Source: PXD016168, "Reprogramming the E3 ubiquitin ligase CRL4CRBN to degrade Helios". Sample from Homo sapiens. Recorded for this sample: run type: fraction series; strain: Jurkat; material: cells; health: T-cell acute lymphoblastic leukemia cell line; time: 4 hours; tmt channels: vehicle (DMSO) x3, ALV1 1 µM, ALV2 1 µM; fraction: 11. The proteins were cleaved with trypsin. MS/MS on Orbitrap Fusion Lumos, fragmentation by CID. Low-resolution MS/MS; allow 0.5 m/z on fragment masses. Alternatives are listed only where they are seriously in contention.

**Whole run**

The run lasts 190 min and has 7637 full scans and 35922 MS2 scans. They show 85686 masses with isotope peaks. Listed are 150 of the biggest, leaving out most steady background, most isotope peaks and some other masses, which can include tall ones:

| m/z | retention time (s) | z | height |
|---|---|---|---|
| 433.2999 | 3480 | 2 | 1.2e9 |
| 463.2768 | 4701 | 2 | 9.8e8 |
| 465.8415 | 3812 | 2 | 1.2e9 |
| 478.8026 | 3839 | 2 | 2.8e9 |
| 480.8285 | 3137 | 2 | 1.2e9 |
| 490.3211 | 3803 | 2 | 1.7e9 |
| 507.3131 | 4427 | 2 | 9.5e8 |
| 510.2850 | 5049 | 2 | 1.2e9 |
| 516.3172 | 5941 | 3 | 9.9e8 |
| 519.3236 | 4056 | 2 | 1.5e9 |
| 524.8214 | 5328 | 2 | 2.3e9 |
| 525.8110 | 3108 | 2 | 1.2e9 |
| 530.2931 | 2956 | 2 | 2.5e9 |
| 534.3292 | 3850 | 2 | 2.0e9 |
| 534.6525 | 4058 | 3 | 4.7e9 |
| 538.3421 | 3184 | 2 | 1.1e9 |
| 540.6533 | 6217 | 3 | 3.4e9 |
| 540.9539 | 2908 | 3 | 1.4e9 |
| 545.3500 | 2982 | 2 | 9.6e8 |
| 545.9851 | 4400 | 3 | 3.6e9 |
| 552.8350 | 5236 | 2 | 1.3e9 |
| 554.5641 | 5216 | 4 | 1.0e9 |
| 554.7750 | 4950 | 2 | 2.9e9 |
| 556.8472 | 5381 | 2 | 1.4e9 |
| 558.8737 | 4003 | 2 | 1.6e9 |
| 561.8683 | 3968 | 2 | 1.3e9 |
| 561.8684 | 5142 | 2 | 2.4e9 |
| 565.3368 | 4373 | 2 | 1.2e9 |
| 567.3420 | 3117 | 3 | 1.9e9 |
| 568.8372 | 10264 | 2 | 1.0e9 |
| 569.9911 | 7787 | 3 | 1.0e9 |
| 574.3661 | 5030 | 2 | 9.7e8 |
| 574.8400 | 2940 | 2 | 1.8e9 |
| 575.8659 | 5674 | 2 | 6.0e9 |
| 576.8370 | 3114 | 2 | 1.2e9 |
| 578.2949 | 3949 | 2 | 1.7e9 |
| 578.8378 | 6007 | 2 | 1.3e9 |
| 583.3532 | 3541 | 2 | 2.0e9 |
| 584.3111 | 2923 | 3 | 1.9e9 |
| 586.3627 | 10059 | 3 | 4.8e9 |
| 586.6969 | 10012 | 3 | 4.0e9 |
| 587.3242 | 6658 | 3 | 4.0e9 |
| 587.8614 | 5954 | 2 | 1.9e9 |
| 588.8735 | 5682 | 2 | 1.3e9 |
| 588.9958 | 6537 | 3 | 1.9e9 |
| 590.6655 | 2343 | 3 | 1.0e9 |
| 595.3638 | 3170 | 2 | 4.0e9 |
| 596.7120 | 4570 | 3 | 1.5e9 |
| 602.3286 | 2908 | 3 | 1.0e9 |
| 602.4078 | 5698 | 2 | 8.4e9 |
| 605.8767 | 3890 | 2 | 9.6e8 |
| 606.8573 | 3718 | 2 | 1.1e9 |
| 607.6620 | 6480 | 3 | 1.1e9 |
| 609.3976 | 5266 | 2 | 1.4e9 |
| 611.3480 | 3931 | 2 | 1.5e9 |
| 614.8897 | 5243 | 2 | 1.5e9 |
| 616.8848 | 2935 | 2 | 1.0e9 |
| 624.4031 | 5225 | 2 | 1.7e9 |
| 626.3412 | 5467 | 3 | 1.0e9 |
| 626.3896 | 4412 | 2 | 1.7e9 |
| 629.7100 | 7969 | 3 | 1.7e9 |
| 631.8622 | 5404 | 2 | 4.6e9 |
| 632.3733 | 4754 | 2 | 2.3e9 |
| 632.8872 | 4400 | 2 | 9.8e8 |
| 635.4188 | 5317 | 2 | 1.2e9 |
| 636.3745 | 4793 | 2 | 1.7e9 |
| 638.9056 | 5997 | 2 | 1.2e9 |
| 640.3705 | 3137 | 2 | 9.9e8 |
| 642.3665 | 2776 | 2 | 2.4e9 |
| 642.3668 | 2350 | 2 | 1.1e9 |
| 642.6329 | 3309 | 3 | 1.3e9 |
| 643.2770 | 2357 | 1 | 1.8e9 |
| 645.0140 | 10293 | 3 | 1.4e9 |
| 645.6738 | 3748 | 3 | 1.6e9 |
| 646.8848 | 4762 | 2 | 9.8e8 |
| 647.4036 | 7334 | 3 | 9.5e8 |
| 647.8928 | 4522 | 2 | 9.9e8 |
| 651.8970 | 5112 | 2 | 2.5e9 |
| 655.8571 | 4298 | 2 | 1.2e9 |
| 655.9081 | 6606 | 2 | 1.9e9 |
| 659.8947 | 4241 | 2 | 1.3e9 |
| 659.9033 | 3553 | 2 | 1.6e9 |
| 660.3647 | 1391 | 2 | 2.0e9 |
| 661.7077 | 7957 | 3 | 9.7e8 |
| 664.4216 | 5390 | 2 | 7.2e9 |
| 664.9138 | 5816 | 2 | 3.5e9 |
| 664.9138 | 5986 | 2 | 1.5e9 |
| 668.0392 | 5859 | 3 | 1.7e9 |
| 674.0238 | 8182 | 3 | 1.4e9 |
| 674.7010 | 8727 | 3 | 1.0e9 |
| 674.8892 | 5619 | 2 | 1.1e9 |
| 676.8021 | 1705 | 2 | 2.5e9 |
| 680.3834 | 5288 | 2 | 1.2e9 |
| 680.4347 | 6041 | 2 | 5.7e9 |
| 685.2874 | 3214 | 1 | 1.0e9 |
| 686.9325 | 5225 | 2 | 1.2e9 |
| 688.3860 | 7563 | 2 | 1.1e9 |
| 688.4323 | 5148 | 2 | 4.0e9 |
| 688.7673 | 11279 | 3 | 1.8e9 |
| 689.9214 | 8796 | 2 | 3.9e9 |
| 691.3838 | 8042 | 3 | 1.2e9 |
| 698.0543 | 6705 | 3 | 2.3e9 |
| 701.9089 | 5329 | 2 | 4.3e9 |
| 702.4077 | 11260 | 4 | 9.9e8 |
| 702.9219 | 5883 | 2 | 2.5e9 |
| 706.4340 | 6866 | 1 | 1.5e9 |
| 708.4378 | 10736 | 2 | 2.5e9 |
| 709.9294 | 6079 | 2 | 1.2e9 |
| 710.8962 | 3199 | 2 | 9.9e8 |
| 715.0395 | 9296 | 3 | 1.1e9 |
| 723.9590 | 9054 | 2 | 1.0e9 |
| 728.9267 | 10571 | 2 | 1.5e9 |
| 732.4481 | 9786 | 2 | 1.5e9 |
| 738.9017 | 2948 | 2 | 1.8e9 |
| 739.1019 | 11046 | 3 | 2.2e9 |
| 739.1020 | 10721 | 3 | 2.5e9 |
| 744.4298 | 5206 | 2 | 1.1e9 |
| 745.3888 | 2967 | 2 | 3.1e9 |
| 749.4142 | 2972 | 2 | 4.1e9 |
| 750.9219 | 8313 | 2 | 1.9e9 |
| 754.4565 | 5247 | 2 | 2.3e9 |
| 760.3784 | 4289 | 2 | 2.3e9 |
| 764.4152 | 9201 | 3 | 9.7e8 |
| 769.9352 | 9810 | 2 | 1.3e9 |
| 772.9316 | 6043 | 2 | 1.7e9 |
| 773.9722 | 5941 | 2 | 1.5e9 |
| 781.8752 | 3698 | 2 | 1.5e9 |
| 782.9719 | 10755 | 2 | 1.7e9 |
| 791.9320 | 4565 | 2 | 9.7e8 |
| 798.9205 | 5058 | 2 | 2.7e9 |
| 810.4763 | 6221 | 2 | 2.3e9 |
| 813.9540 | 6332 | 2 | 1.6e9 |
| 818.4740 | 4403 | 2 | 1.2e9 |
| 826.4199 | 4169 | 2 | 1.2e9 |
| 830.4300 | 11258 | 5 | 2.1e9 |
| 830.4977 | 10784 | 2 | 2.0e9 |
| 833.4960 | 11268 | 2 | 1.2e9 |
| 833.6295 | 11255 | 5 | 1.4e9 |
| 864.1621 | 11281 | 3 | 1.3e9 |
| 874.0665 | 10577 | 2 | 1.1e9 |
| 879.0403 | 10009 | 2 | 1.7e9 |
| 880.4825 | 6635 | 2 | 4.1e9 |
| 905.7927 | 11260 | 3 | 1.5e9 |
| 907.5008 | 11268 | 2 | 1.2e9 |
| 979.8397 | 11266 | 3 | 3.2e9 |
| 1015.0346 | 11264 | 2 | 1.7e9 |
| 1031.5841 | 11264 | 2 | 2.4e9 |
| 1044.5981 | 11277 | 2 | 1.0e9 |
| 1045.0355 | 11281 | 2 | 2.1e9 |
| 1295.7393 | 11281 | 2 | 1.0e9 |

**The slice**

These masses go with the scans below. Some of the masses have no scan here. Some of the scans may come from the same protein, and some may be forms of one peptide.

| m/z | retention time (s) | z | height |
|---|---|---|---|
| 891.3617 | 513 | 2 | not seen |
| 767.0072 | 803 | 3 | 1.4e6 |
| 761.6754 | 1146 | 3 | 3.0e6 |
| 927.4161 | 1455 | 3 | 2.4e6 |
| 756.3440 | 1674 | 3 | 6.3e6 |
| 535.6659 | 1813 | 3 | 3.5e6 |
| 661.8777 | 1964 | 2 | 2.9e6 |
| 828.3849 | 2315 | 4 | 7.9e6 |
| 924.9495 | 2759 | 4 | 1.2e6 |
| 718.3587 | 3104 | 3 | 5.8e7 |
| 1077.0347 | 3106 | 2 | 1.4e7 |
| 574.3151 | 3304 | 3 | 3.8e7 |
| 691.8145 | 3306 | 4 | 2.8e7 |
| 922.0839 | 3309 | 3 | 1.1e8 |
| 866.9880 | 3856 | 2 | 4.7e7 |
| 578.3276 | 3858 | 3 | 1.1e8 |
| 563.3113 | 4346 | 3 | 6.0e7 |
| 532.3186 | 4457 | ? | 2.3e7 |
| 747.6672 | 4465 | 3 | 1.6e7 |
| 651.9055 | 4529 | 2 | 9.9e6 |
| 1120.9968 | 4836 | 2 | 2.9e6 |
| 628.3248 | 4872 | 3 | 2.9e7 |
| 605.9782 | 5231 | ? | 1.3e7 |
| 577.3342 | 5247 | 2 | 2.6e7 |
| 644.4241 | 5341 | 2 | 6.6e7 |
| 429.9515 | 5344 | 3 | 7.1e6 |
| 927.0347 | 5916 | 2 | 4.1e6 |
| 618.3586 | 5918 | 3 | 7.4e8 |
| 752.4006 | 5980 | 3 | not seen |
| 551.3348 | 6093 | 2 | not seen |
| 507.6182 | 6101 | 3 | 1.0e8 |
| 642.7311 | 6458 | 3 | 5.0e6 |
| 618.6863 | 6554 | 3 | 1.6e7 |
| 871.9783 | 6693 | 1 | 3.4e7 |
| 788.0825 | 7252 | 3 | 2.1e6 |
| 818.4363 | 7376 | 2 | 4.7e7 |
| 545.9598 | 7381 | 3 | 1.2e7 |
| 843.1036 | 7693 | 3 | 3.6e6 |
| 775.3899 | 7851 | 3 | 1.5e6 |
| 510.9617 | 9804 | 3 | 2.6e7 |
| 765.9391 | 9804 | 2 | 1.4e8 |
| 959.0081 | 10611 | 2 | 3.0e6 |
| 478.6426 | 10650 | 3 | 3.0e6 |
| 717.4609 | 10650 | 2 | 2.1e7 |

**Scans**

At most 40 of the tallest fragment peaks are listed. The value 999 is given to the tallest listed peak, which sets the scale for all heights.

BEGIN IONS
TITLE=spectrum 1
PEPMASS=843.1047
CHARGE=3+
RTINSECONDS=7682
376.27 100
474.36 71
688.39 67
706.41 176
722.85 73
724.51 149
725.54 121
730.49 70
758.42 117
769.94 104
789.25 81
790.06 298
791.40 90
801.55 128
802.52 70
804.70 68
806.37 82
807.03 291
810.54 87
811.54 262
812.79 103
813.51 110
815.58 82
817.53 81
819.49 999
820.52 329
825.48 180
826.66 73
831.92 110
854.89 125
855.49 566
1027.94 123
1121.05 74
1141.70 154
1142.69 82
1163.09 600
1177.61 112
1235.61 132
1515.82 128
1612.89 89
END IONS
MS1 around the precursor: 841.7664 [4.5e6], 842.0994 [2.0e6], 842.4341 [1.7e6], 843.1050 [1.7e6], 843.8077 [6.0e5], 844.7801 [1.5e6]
Explained peaks: 474.36 y3 | 724.51 y5 | 1141.70 y9 | 806.37 y13^2 | 854.89 y14^2 | 706.41 b5 | 819.49 b6 | 1027.94 b17^2 | 1121.05 b18^2 | 688.39 b5-H2O | 801.55 b6-H2O | 791.40 a6 | 802.52 b6-H2O M+1 | 820.52 b6 M+1 | 1142.69 y9 M+1
Sequence: [+229.1629]-AC[+57.0215]GSTIPPPYISSQDHIWIR
Confidence in the match: very likely, 90%

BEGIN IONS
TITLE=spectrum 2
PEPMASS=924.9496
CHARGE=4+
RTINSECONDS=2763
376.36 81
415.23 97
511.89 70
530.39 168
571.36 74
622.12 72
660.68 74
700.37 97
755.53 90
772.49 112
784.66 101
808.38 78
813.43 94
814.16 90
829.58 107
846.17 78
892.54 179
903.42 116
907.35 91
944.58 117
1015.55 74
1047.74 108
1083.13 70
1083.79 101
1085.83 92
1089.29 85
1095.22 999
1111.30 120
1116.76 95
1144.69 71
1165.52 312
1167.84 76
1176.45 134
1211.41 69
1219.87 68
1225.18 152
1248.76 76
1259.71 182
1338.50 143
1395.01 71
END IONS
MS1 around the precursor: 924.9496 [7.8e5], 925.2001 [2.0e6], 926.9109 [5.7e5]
Explained peaks: 415.23 y4 | 772.49 y5 | 511.89 y7^2 | 1248.76 y9 | 660.68 y13^3 | 1047.74 y14^2 | 1083.13 y15^2 | 1176.45 y17^2 | 784.66 y17^3 | 1219.87 y18^2 | 571.36 b3 | 700.37 b4 | 829.58 b5 | 944.58 b6 | 1015.55 b7 | 1144.69 b8 | 1259.71 b9 | 1225.18 b18^2 | 1338.50 b20^2 | 1395.01 b21^2 | 1095.22 b23^3 | 755.53 y5-NH3 | 892.54 y6-NH3
Sequence: [+229.1629]-NQVEEDAEDSGEADDEEK[+229.1629]PEIHK[+229.1629]PGQN
Confidence in the match: near certain, 99%

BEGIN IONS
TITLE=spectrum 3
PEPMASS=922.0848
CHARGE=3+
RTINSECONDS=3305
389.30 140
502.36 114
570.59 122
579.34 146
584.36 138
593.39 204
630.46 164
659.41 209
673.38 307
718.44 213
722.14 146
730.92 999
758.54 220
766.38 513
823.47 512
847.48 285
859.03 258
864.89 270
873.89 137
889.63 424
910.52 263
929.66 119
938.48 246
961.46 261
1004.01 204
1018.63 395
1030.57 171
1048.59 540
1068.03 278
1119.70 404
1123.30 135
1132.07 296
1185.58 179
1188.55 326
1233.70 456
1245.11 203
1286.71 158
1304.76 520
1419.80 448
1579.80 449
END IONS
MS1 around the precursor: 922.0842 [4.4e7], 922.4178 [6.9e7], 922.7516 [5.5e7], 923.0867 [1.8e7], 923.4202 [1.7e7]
Explained peaks: 389.30 y3 | 502.36 y4 | 630.46 y5 | 758.54 y6 | 889.63 y7 | 1018.63 y8 | 1119.70 y9 | 1233.70 y10 | 1304.76 y11 | 1419.80 y12 | 1579.80 y13 | 859.03 y14^2 | 718.44 b4 | 847.48 b5 | 961.46 b6 | 1048.59 b7 | 1185.58 b8 | 593.39 b8^2 | 673.38 b9^2 | 730.92 b10^2 | 766.38 b11^2 | 823.47 b12^2 | 873.89 b13^2 | 938.48 b14^2 | 1004.01 b15^2 | 1068.03 b16^2 | 1132.07 b17^2 | 1188.55 b18^2 | 1245.11 b19^2 | 1030.57 b7-H2O | 722.14 b10-H2O^2 | 864.89 b13-H2O^2 | 929.66 b14-H2O^2 | 1123.30 b17-H2O^2 | 1286.71 b20-H2O^2 or y11-H2O
Sequence: [+229.1629]-EETEENSHC[+57.0215]DANTEMQQILTR
Confidence in the match: near certain, 99%

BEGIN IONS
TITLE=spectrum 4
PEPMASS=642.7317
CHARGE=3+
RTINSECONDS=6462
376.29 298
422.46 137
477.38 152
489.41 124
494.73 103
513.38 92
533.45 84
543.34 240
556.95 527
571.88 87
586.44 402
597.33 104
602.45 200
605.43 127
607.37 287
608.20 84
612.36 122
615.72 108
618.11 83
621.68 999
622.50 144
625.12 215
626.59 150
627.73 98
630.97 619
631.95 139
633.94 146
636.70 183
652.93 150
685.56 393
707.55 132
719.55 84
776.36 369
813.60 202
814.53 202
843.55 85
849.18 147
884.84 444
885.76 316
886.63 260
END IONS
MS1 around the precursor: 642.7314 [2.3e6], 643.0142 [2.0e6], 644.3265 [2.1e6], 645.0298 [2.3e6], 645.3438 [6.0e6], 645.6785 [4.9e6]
Explained peaks: 376.29 y1 | 489.41 y2 | 685.56 y4 | 556.95 y8^2 | 707.55 y11^2 | 813.60 y13^2 | 513.38 b3 | 543.34 b8^2 | 571.88 b9^2 | 621.68 b10^2 | 719.55 b12^2 | 776.36 b13^2 | 612.36 b4 or b10-H2O^2
Sequence: [+229.1629]-AIVVSDRDGVPVIK[+229.1629]
Confidence in the match: near certain, 99%

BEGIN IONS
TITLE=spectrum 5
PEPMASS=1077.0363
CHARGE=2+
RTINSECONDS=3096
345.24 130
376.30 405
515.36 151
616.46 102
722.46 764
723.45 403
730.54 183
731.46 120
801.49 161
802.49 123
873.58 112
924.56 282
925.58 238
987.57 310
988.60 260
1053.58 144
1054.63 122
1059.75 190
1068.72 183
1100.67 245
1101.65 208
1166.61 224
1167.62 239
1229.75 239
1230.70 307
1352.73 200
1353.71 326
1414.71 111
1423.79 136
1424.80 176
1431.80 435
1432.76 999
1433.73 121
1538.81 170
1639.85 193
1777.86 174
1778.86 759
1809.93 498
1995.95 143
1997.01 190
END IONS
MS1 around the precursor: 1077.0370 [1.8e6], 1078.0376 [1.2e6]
Explained peaks: 376.30 y1 | 722.46 y5 | 924.56 y7 | 1053.58 y8 | 1166.61 y9 | 1352.73 y11 | 1423.79 y12 | 345.24 b1 | 515.36 b3 | 616.46 b4 | 730.54 b5 | 801.49 b6 | 987.57 b8 | 1100.67 b9 | 1229.75 b10 | 1431.80 b12 | 1777.86 b16 | 1414.71 b12-NH3 | 723.45 y5 M+1 | 1054.63 y8 M+1 | 1101.65 b9 M+1
Sequence: [+229.1629]-DGLTNAGELESDSGSDK[+229.1629]
Confidence in the match: near certain, 99%

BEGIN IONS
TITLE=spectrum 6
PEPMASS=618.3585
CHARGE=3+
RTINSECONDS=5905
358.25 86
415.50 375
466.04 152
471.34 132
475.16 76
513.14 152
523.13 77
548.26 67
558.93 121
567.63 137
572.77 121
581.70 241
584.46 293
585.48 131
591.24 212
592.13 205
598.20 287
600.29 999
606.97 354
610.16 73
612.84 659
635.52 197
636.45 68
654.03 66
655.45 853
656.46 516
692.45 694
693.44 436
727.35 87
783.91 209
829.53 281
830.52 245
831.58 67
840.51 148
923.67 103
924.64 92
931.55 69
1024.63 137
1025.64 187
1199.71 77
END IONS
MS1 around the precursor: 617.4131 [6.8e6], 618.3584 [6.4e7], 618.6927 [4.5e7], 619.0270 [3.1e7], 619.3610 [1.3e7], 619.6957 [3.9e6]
Explained peaks: 548.26 y4 | 692.45 y6 | 829.53 y7 | 415.50 y7^2 | 466.04 y8^2 | 523.13 y9^2 | 600.29 y11^2 | 358.25 b1 | 471.34 b2 | 584.46 b3 | 655.45 b4 | 923.67 b7 | 1024.63 b8 | 513.14 b8^2 | 581.70 b9^2 | 610.16 b10^2 | 727.35 b12^2 | 783.91 b13^2 | 635.52 y12^2 or y5 | 585.48 b3 M+1
Sequence: [+229.1629]-QLLAPGNTHGSFLIR
Confidence in the match: near certain, 99%

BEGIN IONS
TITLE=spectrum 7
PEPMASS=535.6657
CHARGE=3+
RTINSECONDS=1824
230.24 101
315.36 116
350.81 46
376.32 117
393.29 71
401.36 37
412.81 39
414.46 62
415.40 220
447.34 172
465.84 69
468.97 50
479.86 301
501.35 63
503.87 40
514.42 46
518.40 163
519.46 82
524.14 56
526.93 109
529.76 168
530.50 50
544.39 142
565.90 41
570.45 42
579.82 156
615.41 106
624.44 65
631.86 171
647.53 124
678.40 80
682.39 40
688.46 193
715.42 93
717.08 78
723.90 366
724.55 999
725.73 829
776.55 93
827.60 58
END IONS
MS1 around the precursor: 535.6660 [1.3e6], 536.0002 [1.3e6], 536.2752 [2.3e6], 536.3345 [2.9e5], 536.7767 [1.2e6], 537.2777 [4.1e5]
Explained peaks: 376.32 y1 | 447.34 y2 | 518.40 y3 | 647.53 y4 | 776.55 y5 | 631.86 y7^2 | 350.81 b2^2 | 415.40 b3^2 | 479.86 b4^2 | 544.39 b5^2 | 579.82 b6^2 | 615.41 b7^2 | 501.35 y3-NH3 | 315.36 a1 or y4-H2O^2 | 529.76 p-H2O^3
Sequence: [+229.1629]-IK[+229.1629]EEEAAK[+229.1629]
Confidence in the match: near certain, 99%

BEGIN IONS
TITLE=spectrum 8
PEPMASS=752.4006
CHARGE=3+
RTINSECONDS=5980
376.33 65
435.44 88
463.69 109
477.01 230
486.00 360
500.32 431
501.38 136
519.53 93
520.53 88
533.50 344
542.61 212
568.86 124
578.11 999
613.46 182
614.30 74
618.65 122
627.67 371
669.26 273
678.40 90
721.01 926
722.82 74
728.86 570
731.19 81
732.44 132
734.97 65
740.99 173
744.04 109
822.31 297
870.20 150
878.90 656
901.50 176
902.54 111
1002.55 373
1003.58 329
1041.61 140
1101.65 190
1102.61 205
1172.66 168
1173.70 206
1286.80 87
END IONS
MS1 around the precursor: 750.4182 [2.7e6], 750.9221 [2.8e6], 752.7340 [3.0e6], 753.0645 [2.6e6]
Explained peaks: 500.32 y4 | 613.46 y5 | 901.50 y7 | 1002.55 y8 | 1101.65 y9 | 1172.66 y10 | 732.44 b4 | 435.44 b5^2 | 486.00 b6^2 | 578.11 b8^2 | 627.67 b9^2 | 822.31 b12^2 | 878.90 b13^2 | 568.86 b8-H2O^2 | 542.61 b7^2 or y9-H2O^2 | 501.38 y4 M+1 | 614.30 y5 M+1 | 902.54 y7 M+1
Sequence: [+229.1629]-TQIC[+57.0215]HTLAVTC[+57.0215]QLPIDR
Confidence in the match: near certain, 99%

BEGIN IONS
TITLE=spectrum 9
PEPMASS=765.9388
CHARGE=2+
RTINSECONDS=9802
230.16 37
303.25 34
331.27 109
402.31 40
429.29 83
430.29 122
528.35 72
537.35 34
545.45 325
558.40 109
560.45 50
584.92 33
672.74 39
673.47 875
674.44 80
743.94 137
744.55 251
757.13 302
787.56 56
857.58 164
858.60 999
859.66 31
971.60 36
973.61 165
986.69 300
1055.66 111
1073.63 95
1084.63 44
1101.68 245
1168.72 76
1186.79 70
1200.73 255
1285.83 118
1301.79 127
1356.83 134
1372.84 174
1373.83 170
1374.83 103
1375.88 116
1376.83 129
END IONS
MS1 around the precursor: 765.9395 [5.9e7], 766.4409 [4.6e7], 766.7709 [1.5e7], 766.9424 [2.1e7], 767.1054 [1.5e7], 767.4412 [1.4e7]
Explained peaks: 545.45 y5 | 674.44 y6 | 787.56 y7 | 858.60 y8 | 973.61 y9 | 1101.68 y10 | 1200.73 y11 | 331.27 b1 | 430.29 b2 | 558.40 b3 | 673.47 b4 | 744.55 b5 | 857.58 b6 | 986.69 b7 | 1073.63 b8 | 1186.79 b9 | 1285.83 b10 | 1356.83 b11 | 528.35 y5-NH3 | 1084.63 y10-NH3 | 1055.66 b8-H2O | 1168.72 b9-H2O | 303.25 a1 | 402.31 a2 | 757.13 p-H2O^2 | 859.66 y8 M+1
Sequence: [+229.1629]-TVQDALESLVAR
Confidence in the match: near certain, 99%

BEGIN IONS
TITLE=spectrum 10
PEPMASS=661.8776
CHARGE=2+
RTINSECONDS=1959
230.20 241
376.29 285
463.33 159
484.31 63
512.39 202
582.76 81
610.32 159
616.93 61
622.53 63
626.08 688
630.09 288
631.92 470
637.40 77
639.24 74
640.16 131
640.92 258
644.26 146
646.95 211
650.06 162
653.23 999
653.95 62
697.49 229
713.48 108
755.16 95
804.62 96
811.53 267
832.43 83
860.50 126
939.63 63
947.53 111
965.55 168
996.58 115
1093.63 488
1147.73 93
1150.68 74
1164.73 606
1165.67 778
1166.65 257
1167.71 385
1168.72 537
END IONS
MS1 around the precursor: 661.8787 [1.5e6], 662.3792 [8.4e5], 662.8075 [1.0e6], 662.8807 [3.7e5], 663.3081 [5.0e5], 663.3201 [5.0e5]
Explained peaks: 376.29 y1 | 463.33 y2 | 610.32 y3 | 697.49 y4 | 811.53 y5 | 939.63 y6 | 996.58 y7 | 512.39 b3 | 713.48 b5 | 860.50 b6 | 947.53 b7 | 484.31 a3 | 653.23 p-H2O^2
Sequence: [+229.1629]-PGQNSFSK[+229.1629]
Confidence in the match: near certain, 99%

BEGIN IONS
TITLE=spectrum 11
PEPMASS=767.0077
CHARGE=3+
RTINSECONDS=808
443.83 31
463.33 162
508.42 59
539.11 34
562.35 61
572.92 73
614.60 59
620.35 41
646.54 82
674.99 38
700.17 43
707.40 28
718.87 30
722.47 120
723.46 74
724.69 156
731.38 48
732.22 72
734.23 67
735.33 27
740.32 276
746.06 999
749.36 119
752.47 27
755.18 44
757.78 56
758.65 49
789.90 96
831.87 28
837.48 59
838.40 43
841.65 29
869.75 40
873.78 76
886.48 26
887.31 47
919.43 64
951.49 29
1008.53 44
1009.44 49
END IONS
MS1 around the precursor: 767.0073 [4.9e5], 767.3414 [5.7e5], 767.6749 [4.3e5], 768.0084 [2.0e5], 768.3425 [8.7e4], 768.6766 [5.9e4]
Explained peaks: 463.33 y2 | 562.35 y3 | 722.47 y4 | 837.48 y5 | 951.49 y6 | 1008.53 y7 | 707.40 y10^2 | 620.35 b3 | 749.36 b4 | 886.48 b5 | 572.92 b7^2 | 646.54 b8^2 | 674.99 b9^2 | 731.38 b4-H2O | 723.46 y4 M+1
Sequence: [+229.1629]-NM[+15.9949]EEHEEM[+15.9949]GNDC[+57.0215]VSK[+229.1629]
Confidence in the match: near certain, 99%

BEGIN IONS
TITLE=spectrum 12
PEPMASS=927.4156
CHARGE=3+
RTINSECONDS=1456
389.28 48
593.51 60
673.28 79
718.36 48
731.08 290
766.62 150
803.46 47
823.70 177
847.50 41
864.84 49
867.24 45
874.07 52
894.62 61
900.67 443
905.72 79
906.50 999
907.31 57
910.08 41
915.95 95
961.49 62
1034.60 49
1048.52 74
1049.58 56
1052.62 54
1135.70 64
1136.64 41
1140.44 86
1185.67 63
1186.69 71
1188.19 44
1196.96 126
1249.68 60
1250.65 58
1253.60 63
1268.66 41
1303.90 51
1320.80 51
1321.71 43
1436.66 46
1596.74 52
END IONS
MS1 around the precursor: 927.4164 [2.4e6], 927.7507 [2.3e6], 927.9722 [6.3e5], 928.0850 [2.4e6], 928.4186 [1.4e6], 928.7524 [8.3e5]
Against scan 3, this peptide measures about 15.99 Da heavier. Shared peaks include scan 3's b8, b8^2, b9^2, b10^2, b11^2, b12^2, b13^2 and y3. Shifted by that mass, divided by the ion's charge: scan 3's b17^2 to 1140.44, b18^2 to 1196.96, y8 to 1034.60, y9 to 1135.70, y10 to 1249.68.
Explained peaks: 389.28 y3 | 1034.60 y8 | 1135.70 y9 | 1249.68 y10 | 1320.80 y11 | 867.24 y14^2 | 847.50 b5 | 961.49 b6 | 1048.52 b7 | 1185.67 b8 | 593.51 b8^2 | 673.28 b9^2 | 731.08 b10^2 | 766.62 b11^2 | 823.70 b12^2 | 874.07 b13^2 | 1140.44 b17^2 | 1196.96 b18^2 | 1049.58 b7 M+1 | 1136.64 y9 M+1 | 1250.65 y10 M+1 | 1321.71 y11 M+1
Sequence: [+229.1629]-EETEENSHC[+57.0215]DANTEM[+15.9949]QQILTR
Confidence in the match: near certain, 99%

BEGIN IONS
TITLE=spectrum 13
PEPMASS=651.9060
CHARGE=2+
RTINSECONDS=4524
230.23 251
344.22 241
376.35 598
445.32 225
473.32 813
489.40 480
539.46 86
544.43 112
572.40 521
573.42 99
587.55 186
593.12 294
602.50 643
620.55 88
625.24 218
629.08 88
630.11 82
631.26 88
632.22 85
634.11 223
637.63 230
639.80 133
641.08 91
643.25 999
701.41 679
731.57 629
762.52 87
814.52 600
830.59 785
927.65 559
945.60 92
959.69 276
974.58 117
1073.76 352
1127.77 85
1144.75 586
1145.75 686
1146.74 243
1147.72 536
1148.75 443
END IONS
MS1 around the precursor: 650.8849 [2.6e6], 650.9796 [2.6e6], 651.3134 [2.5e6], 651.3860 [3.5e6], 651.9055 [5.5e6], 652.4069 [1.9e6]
Explained peaks: 376.35 y1 | 489.40 y2 | 602.50 y3 | 731.57 y4 | 830.59 y5 | 959.69 y6 | 344.22 b1 | 473.32 b2 | 572.40 b3 | 701.41 b4 | 814.52 b5 | 927.65 b6 | 445.32 a2 | 544.43 a3 | 643.25 p-H2O^2 | 573.42 b3 M+1
Sequence: [+229.1629]-NEVELLK[+229.1629]
Confidence in the match: near certain, 99%

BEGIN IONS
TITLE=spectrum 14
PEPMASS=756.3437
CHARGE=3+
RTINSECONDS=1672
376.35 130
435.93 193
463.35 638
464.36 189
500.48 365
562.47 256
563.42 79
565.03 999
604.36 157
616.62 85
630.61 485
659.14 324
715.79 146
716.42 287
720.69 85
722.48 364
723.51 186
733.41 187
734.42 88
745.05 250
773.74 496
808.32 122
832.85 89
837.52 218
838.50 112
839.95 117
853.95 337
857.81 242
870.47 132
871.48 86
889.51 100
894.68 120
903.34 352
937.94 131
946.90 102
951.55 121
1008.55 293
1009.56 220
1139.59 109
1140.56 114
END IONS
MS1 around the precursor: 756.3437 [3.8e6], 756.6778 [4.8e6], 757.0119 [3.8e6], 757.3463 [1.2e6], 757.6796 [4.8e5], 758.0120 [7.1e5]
Compared with scan 11, this peptide measures about 31.99 Da lighter. Shared peaks include that scan's y2, y3, y4, y5, y6 and y7. Shifted by that mass, divided by the ion's charge: scan 11's b8^2 to 630.61, b9^2 to 659.14.
Explained peaks: 376.35 y1 | 463.35 y2 | 562.47 y3 | 722.48 y4 | 837.52 y5 | 951.55 y6 | 1008.55 y7 | 1139.59 y8 | 832.85 y12^2 | 604.36 b3 | 733.41 b4 | 870.47 b5 | 435.93 b5^2 | 500.48 b6^2 | 565.03 b7^2 | 630.61 b8^2 | 659.14 b9^2 | 715.79 b10^2 | 773.74 b11^2 | 903.34 b13^2 | 464.36 y2 M+1 | 563.42 y3 M+1 | 723.51 y4 M+1 | 734.42 b4 M+1 | 838.50 y5 M+1 | 871.48 b5 M+1 | 1009.56 y7 M+1
Sequence: [+229.1629]-NMEEHEEMGNDC[+57.0215]VSK[+229.1629]
Confidence in the match: near certain, 99%

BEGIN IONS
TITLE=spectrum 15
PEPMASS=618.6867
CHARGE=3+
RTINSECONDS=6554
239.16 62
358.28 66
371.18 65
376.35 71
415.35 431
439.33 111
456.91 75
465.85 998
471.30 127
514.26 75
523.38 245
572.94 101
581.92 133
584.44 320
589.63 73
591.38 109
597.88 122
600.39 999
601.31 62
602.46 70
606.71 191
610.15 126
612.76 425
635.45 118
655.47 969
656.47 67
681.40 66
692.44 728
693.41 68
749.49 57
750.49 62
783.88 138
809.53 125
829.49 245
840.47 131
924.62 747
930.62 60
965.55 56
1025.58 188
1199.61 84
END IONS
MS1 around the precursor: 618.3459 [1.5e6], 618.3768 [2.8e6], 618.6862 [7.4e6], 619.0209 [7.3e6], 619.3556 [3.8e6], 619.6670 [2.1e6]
Against scan 6, this peptide measures about 0.98 Da heavier. The peaks in common include that scan's b10^2, b13^2, y6, y7, y7^2, y8^2, y9^2 and y11^2.
Explained peaks: 635.45 y5 | 692.44 y6 | 829.49 y7 | 415.35 y7^2 | 930.62 y8 | 465.85 y8^2 | 523.38 y9^2 | 1199.61 y11 | 600.39 y11^2 | 358.28 b1 | 471.30 b2 | 584.44 b3 | 655.47 b4 | 809.53 b6 | 924.62 b7 | 1025.58 b8 | 581.92 b9^2 | 610.15 b10^2 | 783.88 b13^2 | 840.47 b14^2 | 456.91 y8-H2O^2 | 514.26 y9-H2O^2 | 591.38 y11-H2O^2 | 572.94 b9-H2O^2 | 612.76 p-H2O^3 | 656.47 b4 M+1 | 693.41 y6 M+1
Sequence: [+229.1629]-QLLAPGN[+0.9840]THGSFLIR
Confidence in the match: near certain, 99%

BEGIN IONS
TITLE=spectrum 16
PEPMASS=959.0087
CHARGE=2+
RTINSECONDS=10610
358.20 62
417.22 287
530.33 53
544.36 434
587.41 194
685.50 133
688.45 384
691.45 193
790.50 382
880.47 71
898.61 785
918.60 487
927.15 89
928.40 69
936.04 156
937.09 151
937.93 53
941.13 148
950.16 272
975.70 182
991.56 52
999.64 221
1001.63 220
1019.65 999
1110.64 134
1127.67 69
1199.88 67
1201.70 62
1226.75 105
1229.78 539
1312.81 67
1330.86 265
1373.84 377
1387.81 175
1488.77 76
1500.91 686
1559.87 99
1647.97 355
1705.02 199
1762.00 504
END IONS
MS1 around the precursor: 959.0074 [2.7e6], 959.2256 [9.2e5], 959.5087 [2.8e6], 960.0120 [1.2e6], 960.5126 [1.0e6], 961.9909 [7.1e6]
Explained peaks: 417.22 y4 | 530.33 y5 | 587.41 y6 | 688.45 y7 | 898.61 y9 | 999.64 y10 | 1127.67 y11 | 1226.75 y12 | 1373.84 y13 | 1488.77 y14 | 1559.87 y15 | 358.20 b1 | 544.36 b3 | 691.45 b4 | 790.50 b5 | 918.60 b6 | 1019.65 b7 | 1229.78 b9 | 1330.86 b10 | 1387.81 b11 | 1500.91 b12 | 1647.97 b13 | 1705.02 b14 | 1762.00 b15 | 880.47 y9-H2O | 1110.64 y11-NH3 | 1001.63 b7-H2O | 1312.81 b10-H2O | 991.56 a7 | 1201.70 a9 | 950.16 p-H2O^2
Sequence: [+229.1629]-QADFVQTPITGIFGGH
Confidence in the match: near certain, 99%

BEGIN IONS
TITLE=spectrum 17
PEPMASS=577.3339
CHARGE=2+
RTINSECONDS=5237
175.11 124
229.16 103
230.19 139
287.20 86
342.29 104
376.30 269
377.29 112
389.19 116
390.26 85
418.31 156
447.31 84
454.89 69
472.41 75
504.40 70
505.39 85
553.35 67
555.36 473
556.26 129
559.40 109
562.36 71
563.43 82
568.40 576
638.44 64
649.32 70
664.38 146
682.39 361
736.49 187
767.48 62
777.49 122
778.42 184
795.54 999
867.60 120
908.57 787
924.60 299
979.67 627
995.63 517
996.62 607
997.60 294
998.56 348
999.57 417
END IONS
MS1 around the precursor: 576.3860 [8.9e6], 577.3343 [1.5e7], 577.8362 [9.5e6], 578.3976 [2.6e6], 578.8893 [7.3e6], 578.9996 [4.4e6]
Explained peaks: 175.11 y1 | 472.41 y4 | 736.49 y6 | 867.60 y7 | 287.20 b1 | 418.31 b2 | 682.39 b4 | 795.54 b5 | 908.57 b6 | 979.67 b7 | 229.16 y2-NH3 | 342.29 y3-NH3 | 563.43 b3-H2O | 664.38 b4-H2O | 777.49 b5-H2O | 553.35 a3 | 767.48 a5 | 568.40 p-H2O^2
Sequence: [+229.1629]-GMYTLLAR
Confidence in the match: near certain, 99%

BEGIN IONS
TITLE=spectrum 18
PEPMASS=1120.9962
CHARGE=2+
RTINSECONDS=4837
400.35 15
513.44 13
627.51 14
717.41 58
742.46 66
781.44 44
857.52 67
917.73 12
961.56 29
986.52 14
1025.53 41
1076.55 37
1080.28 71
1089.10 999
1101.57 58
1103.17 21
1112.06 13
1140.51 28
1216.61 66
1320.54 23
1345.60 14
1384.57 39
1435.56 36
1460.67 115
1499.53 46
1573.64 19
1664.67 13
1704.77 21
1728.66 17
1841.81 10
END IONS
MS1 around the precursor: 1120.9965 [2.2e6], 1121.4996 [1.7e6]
Explained peaks: 781.44 y7 | 1025.53 y9 | 1140.51 y10 | 1384.57 y12 | 1499.53 y13 | 1728.66 y15 | 400.35 b2 | 513.44 b3 | 627.51 b4 | 742.46 b5 | 857.52 b6 | 986.52 b7 | 1101.57 b8 | 1216.61 b9 | 1345.60 b10 | 1460.67 b11 | 1704.77 b13
Sequence: [+229.1629]-GIINDDEDDEDLMM[+15.9949]ASGR
Confidence in the match: very likely, 90%
Alternatives: [+229.1629]-GIINDDEDDEDLM[+15.9949]MASGR (long shot, 5%)
Positional isomers that this scan does not fully resolve.

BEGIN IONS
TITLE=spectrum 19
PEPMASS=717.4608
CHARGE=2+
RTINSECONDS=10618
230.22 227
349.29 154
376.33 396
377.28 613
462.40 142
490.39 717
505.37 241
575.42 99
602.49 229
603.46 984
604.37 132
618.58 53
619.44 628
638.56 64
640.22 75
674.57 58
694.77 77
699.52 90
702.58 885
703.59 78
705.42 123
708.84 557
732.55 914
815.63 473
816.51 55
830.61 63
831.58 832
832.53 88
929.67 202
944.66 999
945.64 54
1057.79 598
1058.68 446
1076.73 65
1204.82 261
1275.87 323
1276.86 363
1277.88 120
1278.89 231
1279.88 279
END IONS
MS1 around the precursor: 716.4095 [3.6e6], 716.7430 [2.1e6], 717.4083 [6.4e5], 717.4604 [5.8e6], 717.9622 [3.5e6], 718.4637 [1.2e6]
Explained peaks: 376.33 y1 | 505.37 y2 | 619.44 y3 | 732.55 y4 | 831.58 y5 | 944.66 y6 | 1057.79 y7 | 377.28 b1 | 490.39 b2 | 603.46 b3 | 702.58 b4 | 815.63 b5 | 929.67 b6 | 602.49 y3-NH3 | 349.29 a1 | 462.40 a2 | 575.42 a3 | 674.57 a4 | 708.84 p-H2O^2 | 604.37 b3 M+1 | 703.59 b4 M+1 | 816.51 b5 M+1 | 832.53 y5 M+1 | 945.64 y6 M+1
Sequence: [+229.1629]-FILVLNEK[+229.1629]
Confidence in the match: near certain, 99%

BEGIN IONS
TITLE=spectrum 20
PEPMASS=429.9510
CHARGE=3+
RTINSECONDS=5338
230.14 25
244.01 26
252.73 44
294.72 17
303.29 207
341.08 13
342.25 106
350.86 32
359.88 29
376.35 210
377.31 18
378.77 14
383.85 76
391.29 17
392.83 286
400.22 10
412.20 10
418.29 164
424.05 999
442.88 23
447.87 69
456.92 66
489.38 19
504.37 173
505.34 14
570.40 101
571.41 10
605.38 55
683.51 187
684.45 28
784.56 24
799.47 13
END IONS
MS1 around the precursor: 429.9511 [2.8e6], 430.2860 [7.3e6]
Explained peaks: 376.35 y1 | 504.37 y2 | 252.73 y2^2 | 605.38 y3 | 303.29 y3^2 | 359.88 y4^2 | 570.40 b4 | 683.51 b5 | 342.25 b5^2 | 784.56 b6 | 392.83 b6^2 | 456.92 b7^2 | 350.86 y4-H2O^2 | 383.85 b6-H2O^2 | 447.87 b7-H2O^2 | 424.05 p-H2O^3 | 377.31 y1 M+1 | 505.34 y2 M+1 | 571.41 b4 M+1 | 684.45 b5 M+1
Sequence: [+229.1629]-VAGLLTQK[+229.1629]
Confidence in the match: very likely, 85%
Alternatives: [+229.1629]-YPPIVIK[+229.1629] (long shot, 10%)
The evidence is split between these peptides.

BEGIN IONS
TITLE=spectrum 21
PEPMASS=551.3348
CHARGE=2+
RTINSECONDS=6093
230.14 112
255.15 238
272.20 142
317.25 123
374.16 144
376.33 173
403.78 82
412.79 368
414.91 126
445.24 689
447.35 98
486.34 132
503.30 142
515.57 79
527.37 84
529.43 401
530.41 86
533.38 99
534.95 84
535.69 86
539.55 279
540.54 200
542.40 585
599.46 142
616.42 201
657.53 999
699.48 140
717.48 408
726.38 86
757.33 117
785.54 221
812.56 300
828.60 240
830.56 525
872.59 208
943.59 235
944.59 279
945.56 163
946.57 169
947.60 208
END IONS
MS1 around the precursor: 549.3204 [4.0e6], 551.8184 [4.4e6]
Explained peaks: 272.20 y2 | 486.34 y4 | 599.46 y5 | 785.54 y6 | 317.25 b1 | 503.30 b2 | 616.42 b3 | 717.48 b4 | 830.56 b5 | 699.48 b4-H2O | 812.56 b5-H2O | 542.40 p-H2O^2
Sequence: [+229.1629]-SWITIPR
Confidence in the match: near certain, 99%

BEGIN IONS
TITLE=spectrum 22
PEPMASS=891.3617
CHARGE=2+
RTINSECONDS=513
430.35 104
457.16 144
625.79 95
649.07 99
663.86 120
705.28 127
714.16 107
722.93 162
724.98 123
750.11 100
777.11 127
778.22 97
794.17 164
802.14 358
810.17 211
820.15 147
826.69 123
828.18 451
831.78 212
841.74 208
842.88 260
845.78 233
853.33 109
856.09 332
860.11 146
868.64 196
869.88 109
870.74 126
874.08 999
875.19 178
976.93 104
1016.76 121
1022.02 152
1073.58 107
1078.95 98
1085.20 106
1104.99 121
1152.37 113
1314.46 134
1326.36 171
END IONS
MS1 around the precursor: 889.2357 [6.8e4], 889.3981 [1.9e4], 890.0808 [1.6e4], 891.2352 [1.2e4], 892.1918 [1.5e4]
Explained peaks: none
Sequence: unassigned

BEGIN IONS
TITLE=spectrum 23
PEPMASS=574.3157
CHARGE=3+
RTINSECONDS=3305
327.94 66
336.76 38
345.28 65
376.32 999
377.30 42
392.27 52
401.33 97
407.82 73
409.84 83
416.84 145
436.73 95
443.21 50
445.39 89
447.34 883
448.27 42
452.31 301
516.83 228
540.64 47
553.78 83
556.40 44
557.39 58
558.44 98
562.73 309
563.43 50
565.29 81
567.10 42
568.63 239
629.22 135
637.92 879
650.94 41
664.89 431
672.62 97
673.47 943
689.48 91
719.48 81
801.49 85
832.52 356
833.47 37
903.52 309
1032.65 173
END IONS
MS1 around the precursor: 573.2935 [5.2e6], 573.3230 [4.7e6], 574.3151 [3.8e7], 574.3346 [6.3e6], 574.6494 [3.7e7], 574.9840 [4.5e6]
Explained peaks: 376.32 y1 | 447.34 y2 | 689.48 y4 | 345.28 y4^2 | 409.84 y5^2 | 445.39 y6^2 | 719.48 b4 | 832.52 b5 | 416.84 b5^2 | 903.52 b6 | 452.31 b6^2 | 1032.65 b7 | 516.83 b7^2 | 637.92 b9^2 | 673.47 b10^2 | 557.39 y3-H2O | 558.44 y3-NH3 | 801.49 y5-NH3 | 407.82 b5-H2O^2 | 443.21 b6-H2O^2 | 568.63 p-H2O^3 | 377.30 y1 M+1 | 448.27 y2 M+1 | 833.47 b5 M+1
Sequence: [+229.1629]-C[+57.0215]LDTIAENQAK[+229.1629]
Confidence in the match: near certain, 99%

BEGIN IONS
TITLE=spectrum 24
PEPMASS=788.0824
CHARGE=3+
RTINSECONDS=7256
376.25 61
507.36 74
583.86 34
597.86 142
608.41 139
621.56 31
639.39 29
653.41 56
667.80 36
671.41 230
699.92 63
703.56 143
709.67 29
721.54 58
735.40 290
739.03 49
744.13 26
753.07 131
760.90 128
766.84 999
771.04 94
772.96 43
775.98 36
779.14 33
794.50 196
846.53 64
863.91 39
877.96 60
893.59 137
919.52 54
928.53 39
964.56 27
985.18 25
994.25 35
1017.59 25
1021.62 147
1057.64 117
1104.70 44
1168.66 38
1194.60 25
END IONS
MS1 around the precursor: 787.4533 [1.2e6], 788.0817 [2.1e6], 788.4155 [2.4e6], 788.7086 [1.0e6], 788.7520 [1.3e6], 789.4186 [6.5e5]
Explained peaks: 376.25 y1 | 507.36 y2 | 608.41 y3 | 794.50 y4 | 893.59 y5 | 964.56 y6 | 1021.62 y7 | 1168.66 y8 | 846.53 y13^2 | 1017.59 y16^2 | 1057.64 b8 | 1194.60 b9 | 597.86 b9^2 | 699.92 b11^2 | 735.40 b12^2 | 877.96 b14^2 | 994.25 b16^2 | 775.98 b13-H2O^2 | 919.52 b15-H2O^2 | 671.41 b4 or b10^2
Sequence: [+229.1629]-VVQDLSGEHM[+15.9949]GAVWTMK[+229.1629]
Confidence in the match: near certain, 99%

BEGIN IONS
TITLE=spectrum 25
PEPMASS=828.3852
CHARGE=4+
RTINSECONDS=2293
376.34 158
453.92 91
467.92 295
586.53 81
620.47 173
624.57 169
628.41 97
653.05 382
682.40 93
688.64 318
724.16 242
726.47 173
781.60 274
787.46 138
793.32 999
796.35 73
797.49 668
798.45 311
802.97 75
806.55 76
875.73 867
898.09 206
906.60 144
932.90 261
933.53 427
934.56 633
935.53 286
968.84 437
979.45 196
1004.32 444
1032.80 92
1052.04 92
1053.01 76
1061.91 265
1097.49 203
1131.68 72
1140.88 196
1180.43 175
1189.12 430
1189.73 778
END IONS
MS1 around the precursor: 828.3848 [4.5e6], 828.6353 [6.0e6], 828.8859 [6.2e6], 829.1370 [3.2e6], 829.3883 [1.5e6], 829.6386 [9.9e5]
Explained peaks: 376.34 y1 | 620.47 y3 | 806.55 y5 | 624.57 y9^2 | 875.73 y14^2 | 932.90 y15^2 | 968.84 y16^2 | 1004.32 y17^2 | 1061.91 y18^2 | 1097.49 y19^2 | 1140.88 y20^2 | 1189.12 y21^2 | 793.32 y21^3 | 726.47 b4 | 797.49 b5 | 934.56 b6 | 467.92 b6^2 | 653.05 b10^2 | 688.64 b11^2 | 724.16 b12^2 | 781.60 b13^2 | 1032.80 b18^2 | 898.09 b24^3 | 979.45 b26^3 | 1131.68 y20-H2O^2 | 906.60 a6 | 798.45 b5 M+1 | 935.53 b6 M+1
Sequence: [+229.1629]-DFYAAHPSADAAN[+0.9840]GSNEDRGEVADEDK[+229.1629]
Confidence in the match: likely, 80%

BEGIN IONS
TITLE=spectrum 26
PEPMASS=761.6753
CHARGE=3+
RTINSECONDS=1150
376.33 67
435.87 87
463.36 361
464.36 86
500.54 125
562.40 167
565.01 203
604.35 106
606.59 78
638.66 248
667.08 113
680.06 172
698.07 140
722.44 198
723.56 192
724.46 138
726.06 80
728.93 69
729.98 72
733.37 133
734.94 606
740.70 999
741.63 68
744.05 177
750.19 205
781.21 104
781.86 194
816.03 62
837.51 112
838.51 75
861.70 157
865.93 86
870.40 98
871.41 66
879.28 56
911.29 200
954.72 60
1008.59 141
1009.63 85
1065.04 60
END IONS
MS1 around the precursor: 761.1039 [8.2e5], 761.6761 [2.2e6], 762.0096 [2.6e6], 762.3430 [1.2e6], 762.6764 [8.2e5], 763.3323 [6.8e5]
Against scan 11, the neutral mass is about 16.00 Da lighter. Shared peaks include scan 11's y2, y3, y4, y5 and y7. Shifted by that mass, divided by the ion's charge: scan 11's b3 to 604.35, b4 to 733.37, b5 to 870.40, b7^2 to 565.01, b8^2 to 638.66.
Explained peaks: 376.33 y1 | 463.36 y2 | 562.40 y3 | 722.44 y4 | 837.51 y5 | 1008.59 y7 | 604.35 b3 | 733.37 b4 | 870.40 b5 | 435.87 b5^2 | 500.54 b6^2 | 565.01 b7^2 | 638.66 b8^2 | 667.08 b9^2 | 781.21 b11^2 | 861.70 b12^2 | 911.29 b13^2 | 954.72 b14^2 | 464.36 y2 M+1 | 838.51 y5 M+1 | 871.41 b5 M+1 | 1009.63 y7 M+1
Sequence: [+229.1629]-NMEEHEEM[+15.9949]GNDC[+57.0215]VSK[+229.1629]
Confidence in the match: near certain, 99%

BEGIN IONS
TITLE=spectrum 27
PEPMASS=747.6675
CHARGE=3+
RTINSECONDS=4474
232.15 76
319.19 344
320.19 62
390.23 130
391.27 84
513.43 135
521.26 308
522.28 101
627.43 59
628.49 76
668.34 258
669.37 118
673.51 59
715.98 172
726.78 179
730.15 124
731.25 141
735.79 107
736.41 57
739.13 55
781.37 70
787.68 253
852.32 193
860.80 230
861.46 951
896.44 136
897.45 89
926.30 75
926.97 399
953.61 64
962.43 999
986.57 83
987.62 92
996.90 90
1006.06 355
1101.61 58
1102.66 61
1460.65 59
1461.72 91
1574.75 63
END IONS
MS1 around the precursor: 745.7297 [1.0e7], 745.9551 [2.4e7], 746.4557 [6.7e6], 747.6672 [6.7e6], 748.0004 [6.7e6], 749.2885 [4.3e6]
Same neutral mass as scan 18, at another charge, but 6 min earlier. A modification may sit on another residue here, which would move the fragments between the two sites. Shared peaks include scan 18's b4, b7, b8, b11 and y7.
Explained peaks: 232.15 y2 | 319.19 y3 | 390.23 y4 | 521.26 y5 | 668.34 y6 | 781.37 y7 | 896.44 y8 | 628.49 y11^2 | 627.43 b4 | 986.57 b7 | 1101.61 b8 | 673.51 b10^2 | 1460.65 b11 | 731.25 b11^2 | 787.68 b12^2 | 860.80 b13^2 | 926.30 b14^2 | 513.43 b3 or y9^2 | 852.32 b13-H2O^2 or b13-NH3^2 | 996.90 b16-H2O^2 or b16-NH3^2 | 522.28 y5 M+1 | 669.37 y6 M+1 | 897.45 y8 M+1
Sequence: [+229.1629]-GIINDDEDDEDLM[+15.9949]MASGR
Confidence in the match: near certain, 99%

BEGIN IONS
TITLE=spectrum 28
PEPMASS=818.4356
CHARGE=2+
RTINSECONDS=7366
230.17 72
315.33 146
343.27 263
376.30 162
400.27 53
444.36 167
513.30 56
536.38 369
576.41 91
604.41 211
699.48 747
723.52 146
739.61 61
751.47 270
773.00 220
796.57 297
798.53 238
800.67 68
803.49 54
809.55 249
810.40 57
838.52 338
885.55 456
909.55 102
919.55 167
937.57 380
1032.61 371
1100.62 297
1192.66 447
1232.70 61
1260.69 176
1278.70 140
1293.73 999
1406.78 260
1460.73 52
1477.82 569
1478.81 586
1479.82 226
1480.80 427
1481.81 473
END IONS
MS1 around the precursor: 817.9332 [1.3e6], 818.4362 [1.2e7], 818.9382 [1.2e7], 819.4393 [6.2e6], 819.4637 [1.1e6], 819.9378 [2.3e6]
Explained peaks: 376.30 y1 | 536.38 y2 | 699.48 y3 | 798.53 y4 | 885.55 y5 | 1032.61 y6 | 1192.66 y7 | 1293.73 y8 | 343.27 b1 | 444.36 b2 | 604.41 b3 | 751.47 b4 | 838.52 b5 | 937.57 b6 | 1100.62 b7 | 1260.69 b8 | 919.55 b6-H2O | 315.33 a1 | 576.41 a3 | 723.52 a4 | 909.55 a6 | 1232.70 a8 | 809.55 p-H2O^2
Sequence: [+229.1629]-LTC[+57.0215]FSVYC[+57.0215]K[+229.1629]
Confidence in the match: near certain, 99%

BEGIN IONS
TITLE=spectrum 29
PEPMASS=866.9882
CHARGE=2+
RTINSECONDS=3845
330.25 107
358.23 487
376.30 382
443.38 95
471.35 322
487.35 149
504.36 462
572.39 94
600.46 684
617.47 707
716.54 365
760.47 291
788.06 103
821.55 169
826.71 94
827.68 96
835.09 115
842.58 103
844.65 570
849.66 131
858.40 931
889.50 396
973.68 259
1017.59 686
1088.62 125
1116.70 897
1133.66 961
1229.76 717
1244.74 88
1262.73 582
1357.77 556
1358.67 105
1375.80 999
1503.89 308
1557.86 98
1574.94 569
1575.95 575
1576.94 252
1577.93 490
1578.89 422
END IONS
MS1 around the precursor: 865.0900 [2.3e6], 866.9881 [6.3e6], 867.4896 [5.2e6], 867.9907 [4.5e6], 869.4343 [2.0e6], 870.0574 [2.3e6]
Explained peaks: 376.30 y1 | 504.36 y2 | 617.47 y3 | 716.54 y4 | 844.65 y5 | 973.68 y6 | 1133.66 y7 | 1262.73 y8 | 1375.80 y9 | 358.23 b1 | 471.35 b2 | 600.46 b3 | 760.47 b4 | 889.50 b5 | 1017.59 b6 | 1116.70 b7 | 1229.76 b8 | 1357.77 b9 | 827.68 y5-NH3 | 1244.74 y8-H2O | 330.25 a1 | 443.38 a2 | 572.39 a3 | 1088.62 a7 | 487.35 y2-NH3 or y6^2 | 858.40 p-H2O^2 | 1358.67 b9 M+1
Sequence: [+229.1629]-QLEC[+57.0215]EQVLQK[+229.1629]
Confidence in the match: near certain, 99%

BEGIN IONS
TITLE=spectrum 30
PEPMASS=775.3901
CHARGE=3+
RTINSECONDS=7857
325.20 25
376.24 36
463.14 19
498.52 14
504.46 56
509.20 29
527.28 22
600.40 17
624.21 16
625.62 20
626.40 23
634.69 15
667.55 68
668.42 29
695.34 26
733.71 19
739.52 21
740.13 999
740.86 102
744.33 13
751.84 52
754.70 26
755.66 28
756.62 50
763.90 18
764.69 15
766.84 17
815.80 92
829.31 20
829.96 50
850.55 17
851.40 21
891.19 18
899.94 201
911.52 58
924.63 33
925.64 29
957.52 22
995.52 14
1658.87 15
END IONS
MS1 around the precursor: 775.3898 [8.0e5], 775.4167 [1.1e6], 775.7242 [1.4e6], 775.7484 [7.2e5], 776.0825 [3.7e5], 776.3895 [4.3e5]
Explained peaks: none
Sequence: unidentified

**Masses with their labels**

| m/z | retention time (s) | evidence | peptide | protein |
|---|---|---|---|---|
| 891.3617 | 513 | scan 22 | unlabelled | - |
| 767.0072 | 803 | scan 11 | [+229.1629]-NM[+15.9949]EEHEEM[+15.9949]GNDC[+57.0215]VSK[+229.1629] | CENPC |
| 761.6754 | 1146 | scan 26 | [+229.1629]-NMEEHEEM[+15.9949]GNDC[+57.0215]VSK[+229.1629] | CENPC |
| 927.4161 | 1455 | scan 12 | [+229.1629]-EETEENSHC[+57.0215]DANTEM[+15.9949]QQILTR | GNL2 |
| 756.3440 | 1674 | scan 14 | [+229.1629]-NMEEHEEMGNDC[+57.0215]VSK[+229.1629] | CENPC |
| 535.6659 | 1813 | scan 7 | [+229.1629]-IK[+229.1629]EEEAAK[+229.1629] | DNMT1 |
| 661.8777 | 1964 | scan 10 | [+229.1629]-PGQNSFSK[+229.1629] | WDHD1 |
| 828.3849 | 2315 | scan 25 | [+229.1629]-DFYAAHPSADAAN[+0.9840]GSNEDRGEVADEDK[+229.1629] (uncertain) | BMI1, if the peptide is right |
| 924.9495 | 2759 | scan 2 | [+229.1629]-NQVEEDAEDSGEADDEEK[+229.1629]PEIHK[+229.1629]PGQN | WDHD1 |
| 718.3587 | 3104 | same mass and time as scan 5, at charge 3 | [+229.1629]-DGLTNAGELESDSGSDK[+229.1629] | BMI1 |
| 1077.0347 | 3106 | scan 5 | [+229.1629]-DGLTNAGELESDSGSDK[+229.1629] | BMI1 |
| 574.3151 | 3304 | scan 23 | [+229.1629]-C[+57.0215]LDTIAENQAK[+229.1629] | XRCC4 |
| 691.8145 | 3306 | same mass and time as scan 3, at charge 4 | [+229.1629]-EETEENSHC[+57.0215]DANTEMQQILTR | GNL2 |
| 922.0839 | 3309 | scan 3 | [+229.1629]-EETEENSHC[+57.0215]DANTEMQQILTR | GNL2 |
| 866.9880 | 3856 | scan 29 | [+229.1629]-QLEC[+57.0215]EQVLQK[+229.1629] | TRMT2A |
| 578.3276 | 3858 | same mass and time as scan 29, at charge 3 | [+229.1629]-QLEC[+57.0215]EQVLQK[+229.1629] | TRMT2A |
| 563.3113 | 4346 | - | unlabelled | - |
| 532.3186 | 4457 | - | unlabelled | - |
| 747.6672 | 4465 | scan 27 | [+229.1629]-GIINDDEDDEDLM[+15.9949]MASGR | WDHD1 |
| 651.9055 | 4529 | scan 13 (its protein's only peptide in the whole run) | [+229.1629]-NEVELLK[+229.1629] | ENOX1 (or a close relative) (rests on one peptide) |
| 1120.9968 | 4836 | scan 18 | [+229.1629]-GIINDDEDDEDLMM[+15.9949]ASGR (site uncertain) | WDHD1 |
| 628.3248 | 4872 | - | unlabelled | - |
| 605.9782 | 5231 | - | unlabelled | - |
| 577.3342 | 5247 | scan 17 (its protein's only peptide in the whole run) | [+229.1629]-GMYTLLAR | BORCS6 (rests on one peptide) |
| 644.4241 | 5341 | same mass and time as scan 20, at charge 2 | [+229.1629]-VAGLLTQK[+229.1629] | - |
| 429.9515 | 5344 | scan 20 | [+229.1629]-VAGLLTQK[+229.1629] | - |
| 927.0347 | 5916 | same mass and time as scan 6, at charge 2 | [+229.1629]-QLLAPGNTHGSFLIR | LCK |
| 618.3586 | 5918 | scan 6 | [+229.1629]-QLLAPGNTHGSFLIR | LCK |
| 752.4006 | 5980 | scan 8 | [+229.1629]-TQIC[+57.0215]HTLAVTC[+57.0215]QLPIDR | RAD51 |
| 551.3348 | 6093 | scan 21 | [+229.1629]-SWITIPR | CENPC |
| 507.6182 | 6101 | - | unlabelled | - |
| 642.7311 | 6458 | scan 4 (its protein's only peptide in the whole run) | [+229.1629]-AIVVSDRDGVPVIK[+229.1629] | LAMTOR3 (rests on one peptide) |
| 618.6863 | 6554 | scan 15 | [+229.1629]-QLLAPGN[+0.9840]THGSFLIR | LCK |
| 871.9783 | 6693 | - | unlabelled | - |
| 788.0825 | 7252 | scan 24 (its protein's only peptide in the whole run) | [+229.1629]-VVQDLSGEHM[+15.9949]GAVWTMK[+229.1629] | WDR44 (rests on one peptide) |
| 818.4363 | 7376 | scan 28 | [+229.1629]-LTC[+57.0215]FSVYC[+57.0215]K[+229.1629] | DNMT1 |
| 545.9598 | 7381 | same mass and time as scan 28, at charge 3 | [+229.1629]-LTC[+57.0215]FSVYC[+57.0215]K[+229.1629] | DNMT1 |
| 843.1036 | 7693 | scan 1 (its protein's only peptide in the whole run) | [+229.1629]-AC[+57.0215]GSTIPPPYISSQDHIWIR | LRP12 (rests on one peptide) |
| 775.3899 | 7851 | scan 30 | unlabelled | - |
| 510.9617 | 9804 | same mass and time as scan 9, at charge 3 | [+229.1629]-TVQDALESLVAR | USP10 |
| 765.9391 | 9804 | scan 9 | [+229.1629]-TVQDALESLVAR | USP10 |
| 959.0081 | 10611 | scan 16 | [+229.1629]-QADFVQTPITGIFGGH | USP10 |
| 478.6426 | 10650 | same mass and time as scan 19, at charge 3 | [+229.1629]-FILVLNEK[+229.1629] | XRCC4 |
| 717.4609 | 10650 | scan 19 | [+229.1629]-FILVLNEK[+229.1629] | XRCC4 |

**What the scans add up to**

- Scans 2, 10, 18 and 27: 3 peptides of WD repeat and HMG-box DNA-binding protein 1 (WDHD1, O75717). These scans cover residues 352-369 and 859-889 of its 1129 residues.
- Scans 7 and 28: 2 peptides of DNA (cytosine-5)-methyltransferase 1 (DNMT1, P26358). These scans cover residues 407-415 and 1608-1615 of its 1616 residues.
- Scans 9 and 16: 2 peptides of Ubiquitin carboxyl-terminal hydrolase 10 (USP10, Q14694). These scans cover residues 594-609 and 642-653 of its 798 residues.
- Scans 11, 14, 21 and 26: 2 peptides of Centromere protein C (CENPC, Q03188). These scans cover residues 316-322 and 461-475 of its 943 residues.
- Scans 19 and 23: 2 peptides of DNA repair protein XRCC4 (XRCC4, Q13426). These scans cover residues 130-140 and 180-187 of its 336 residues.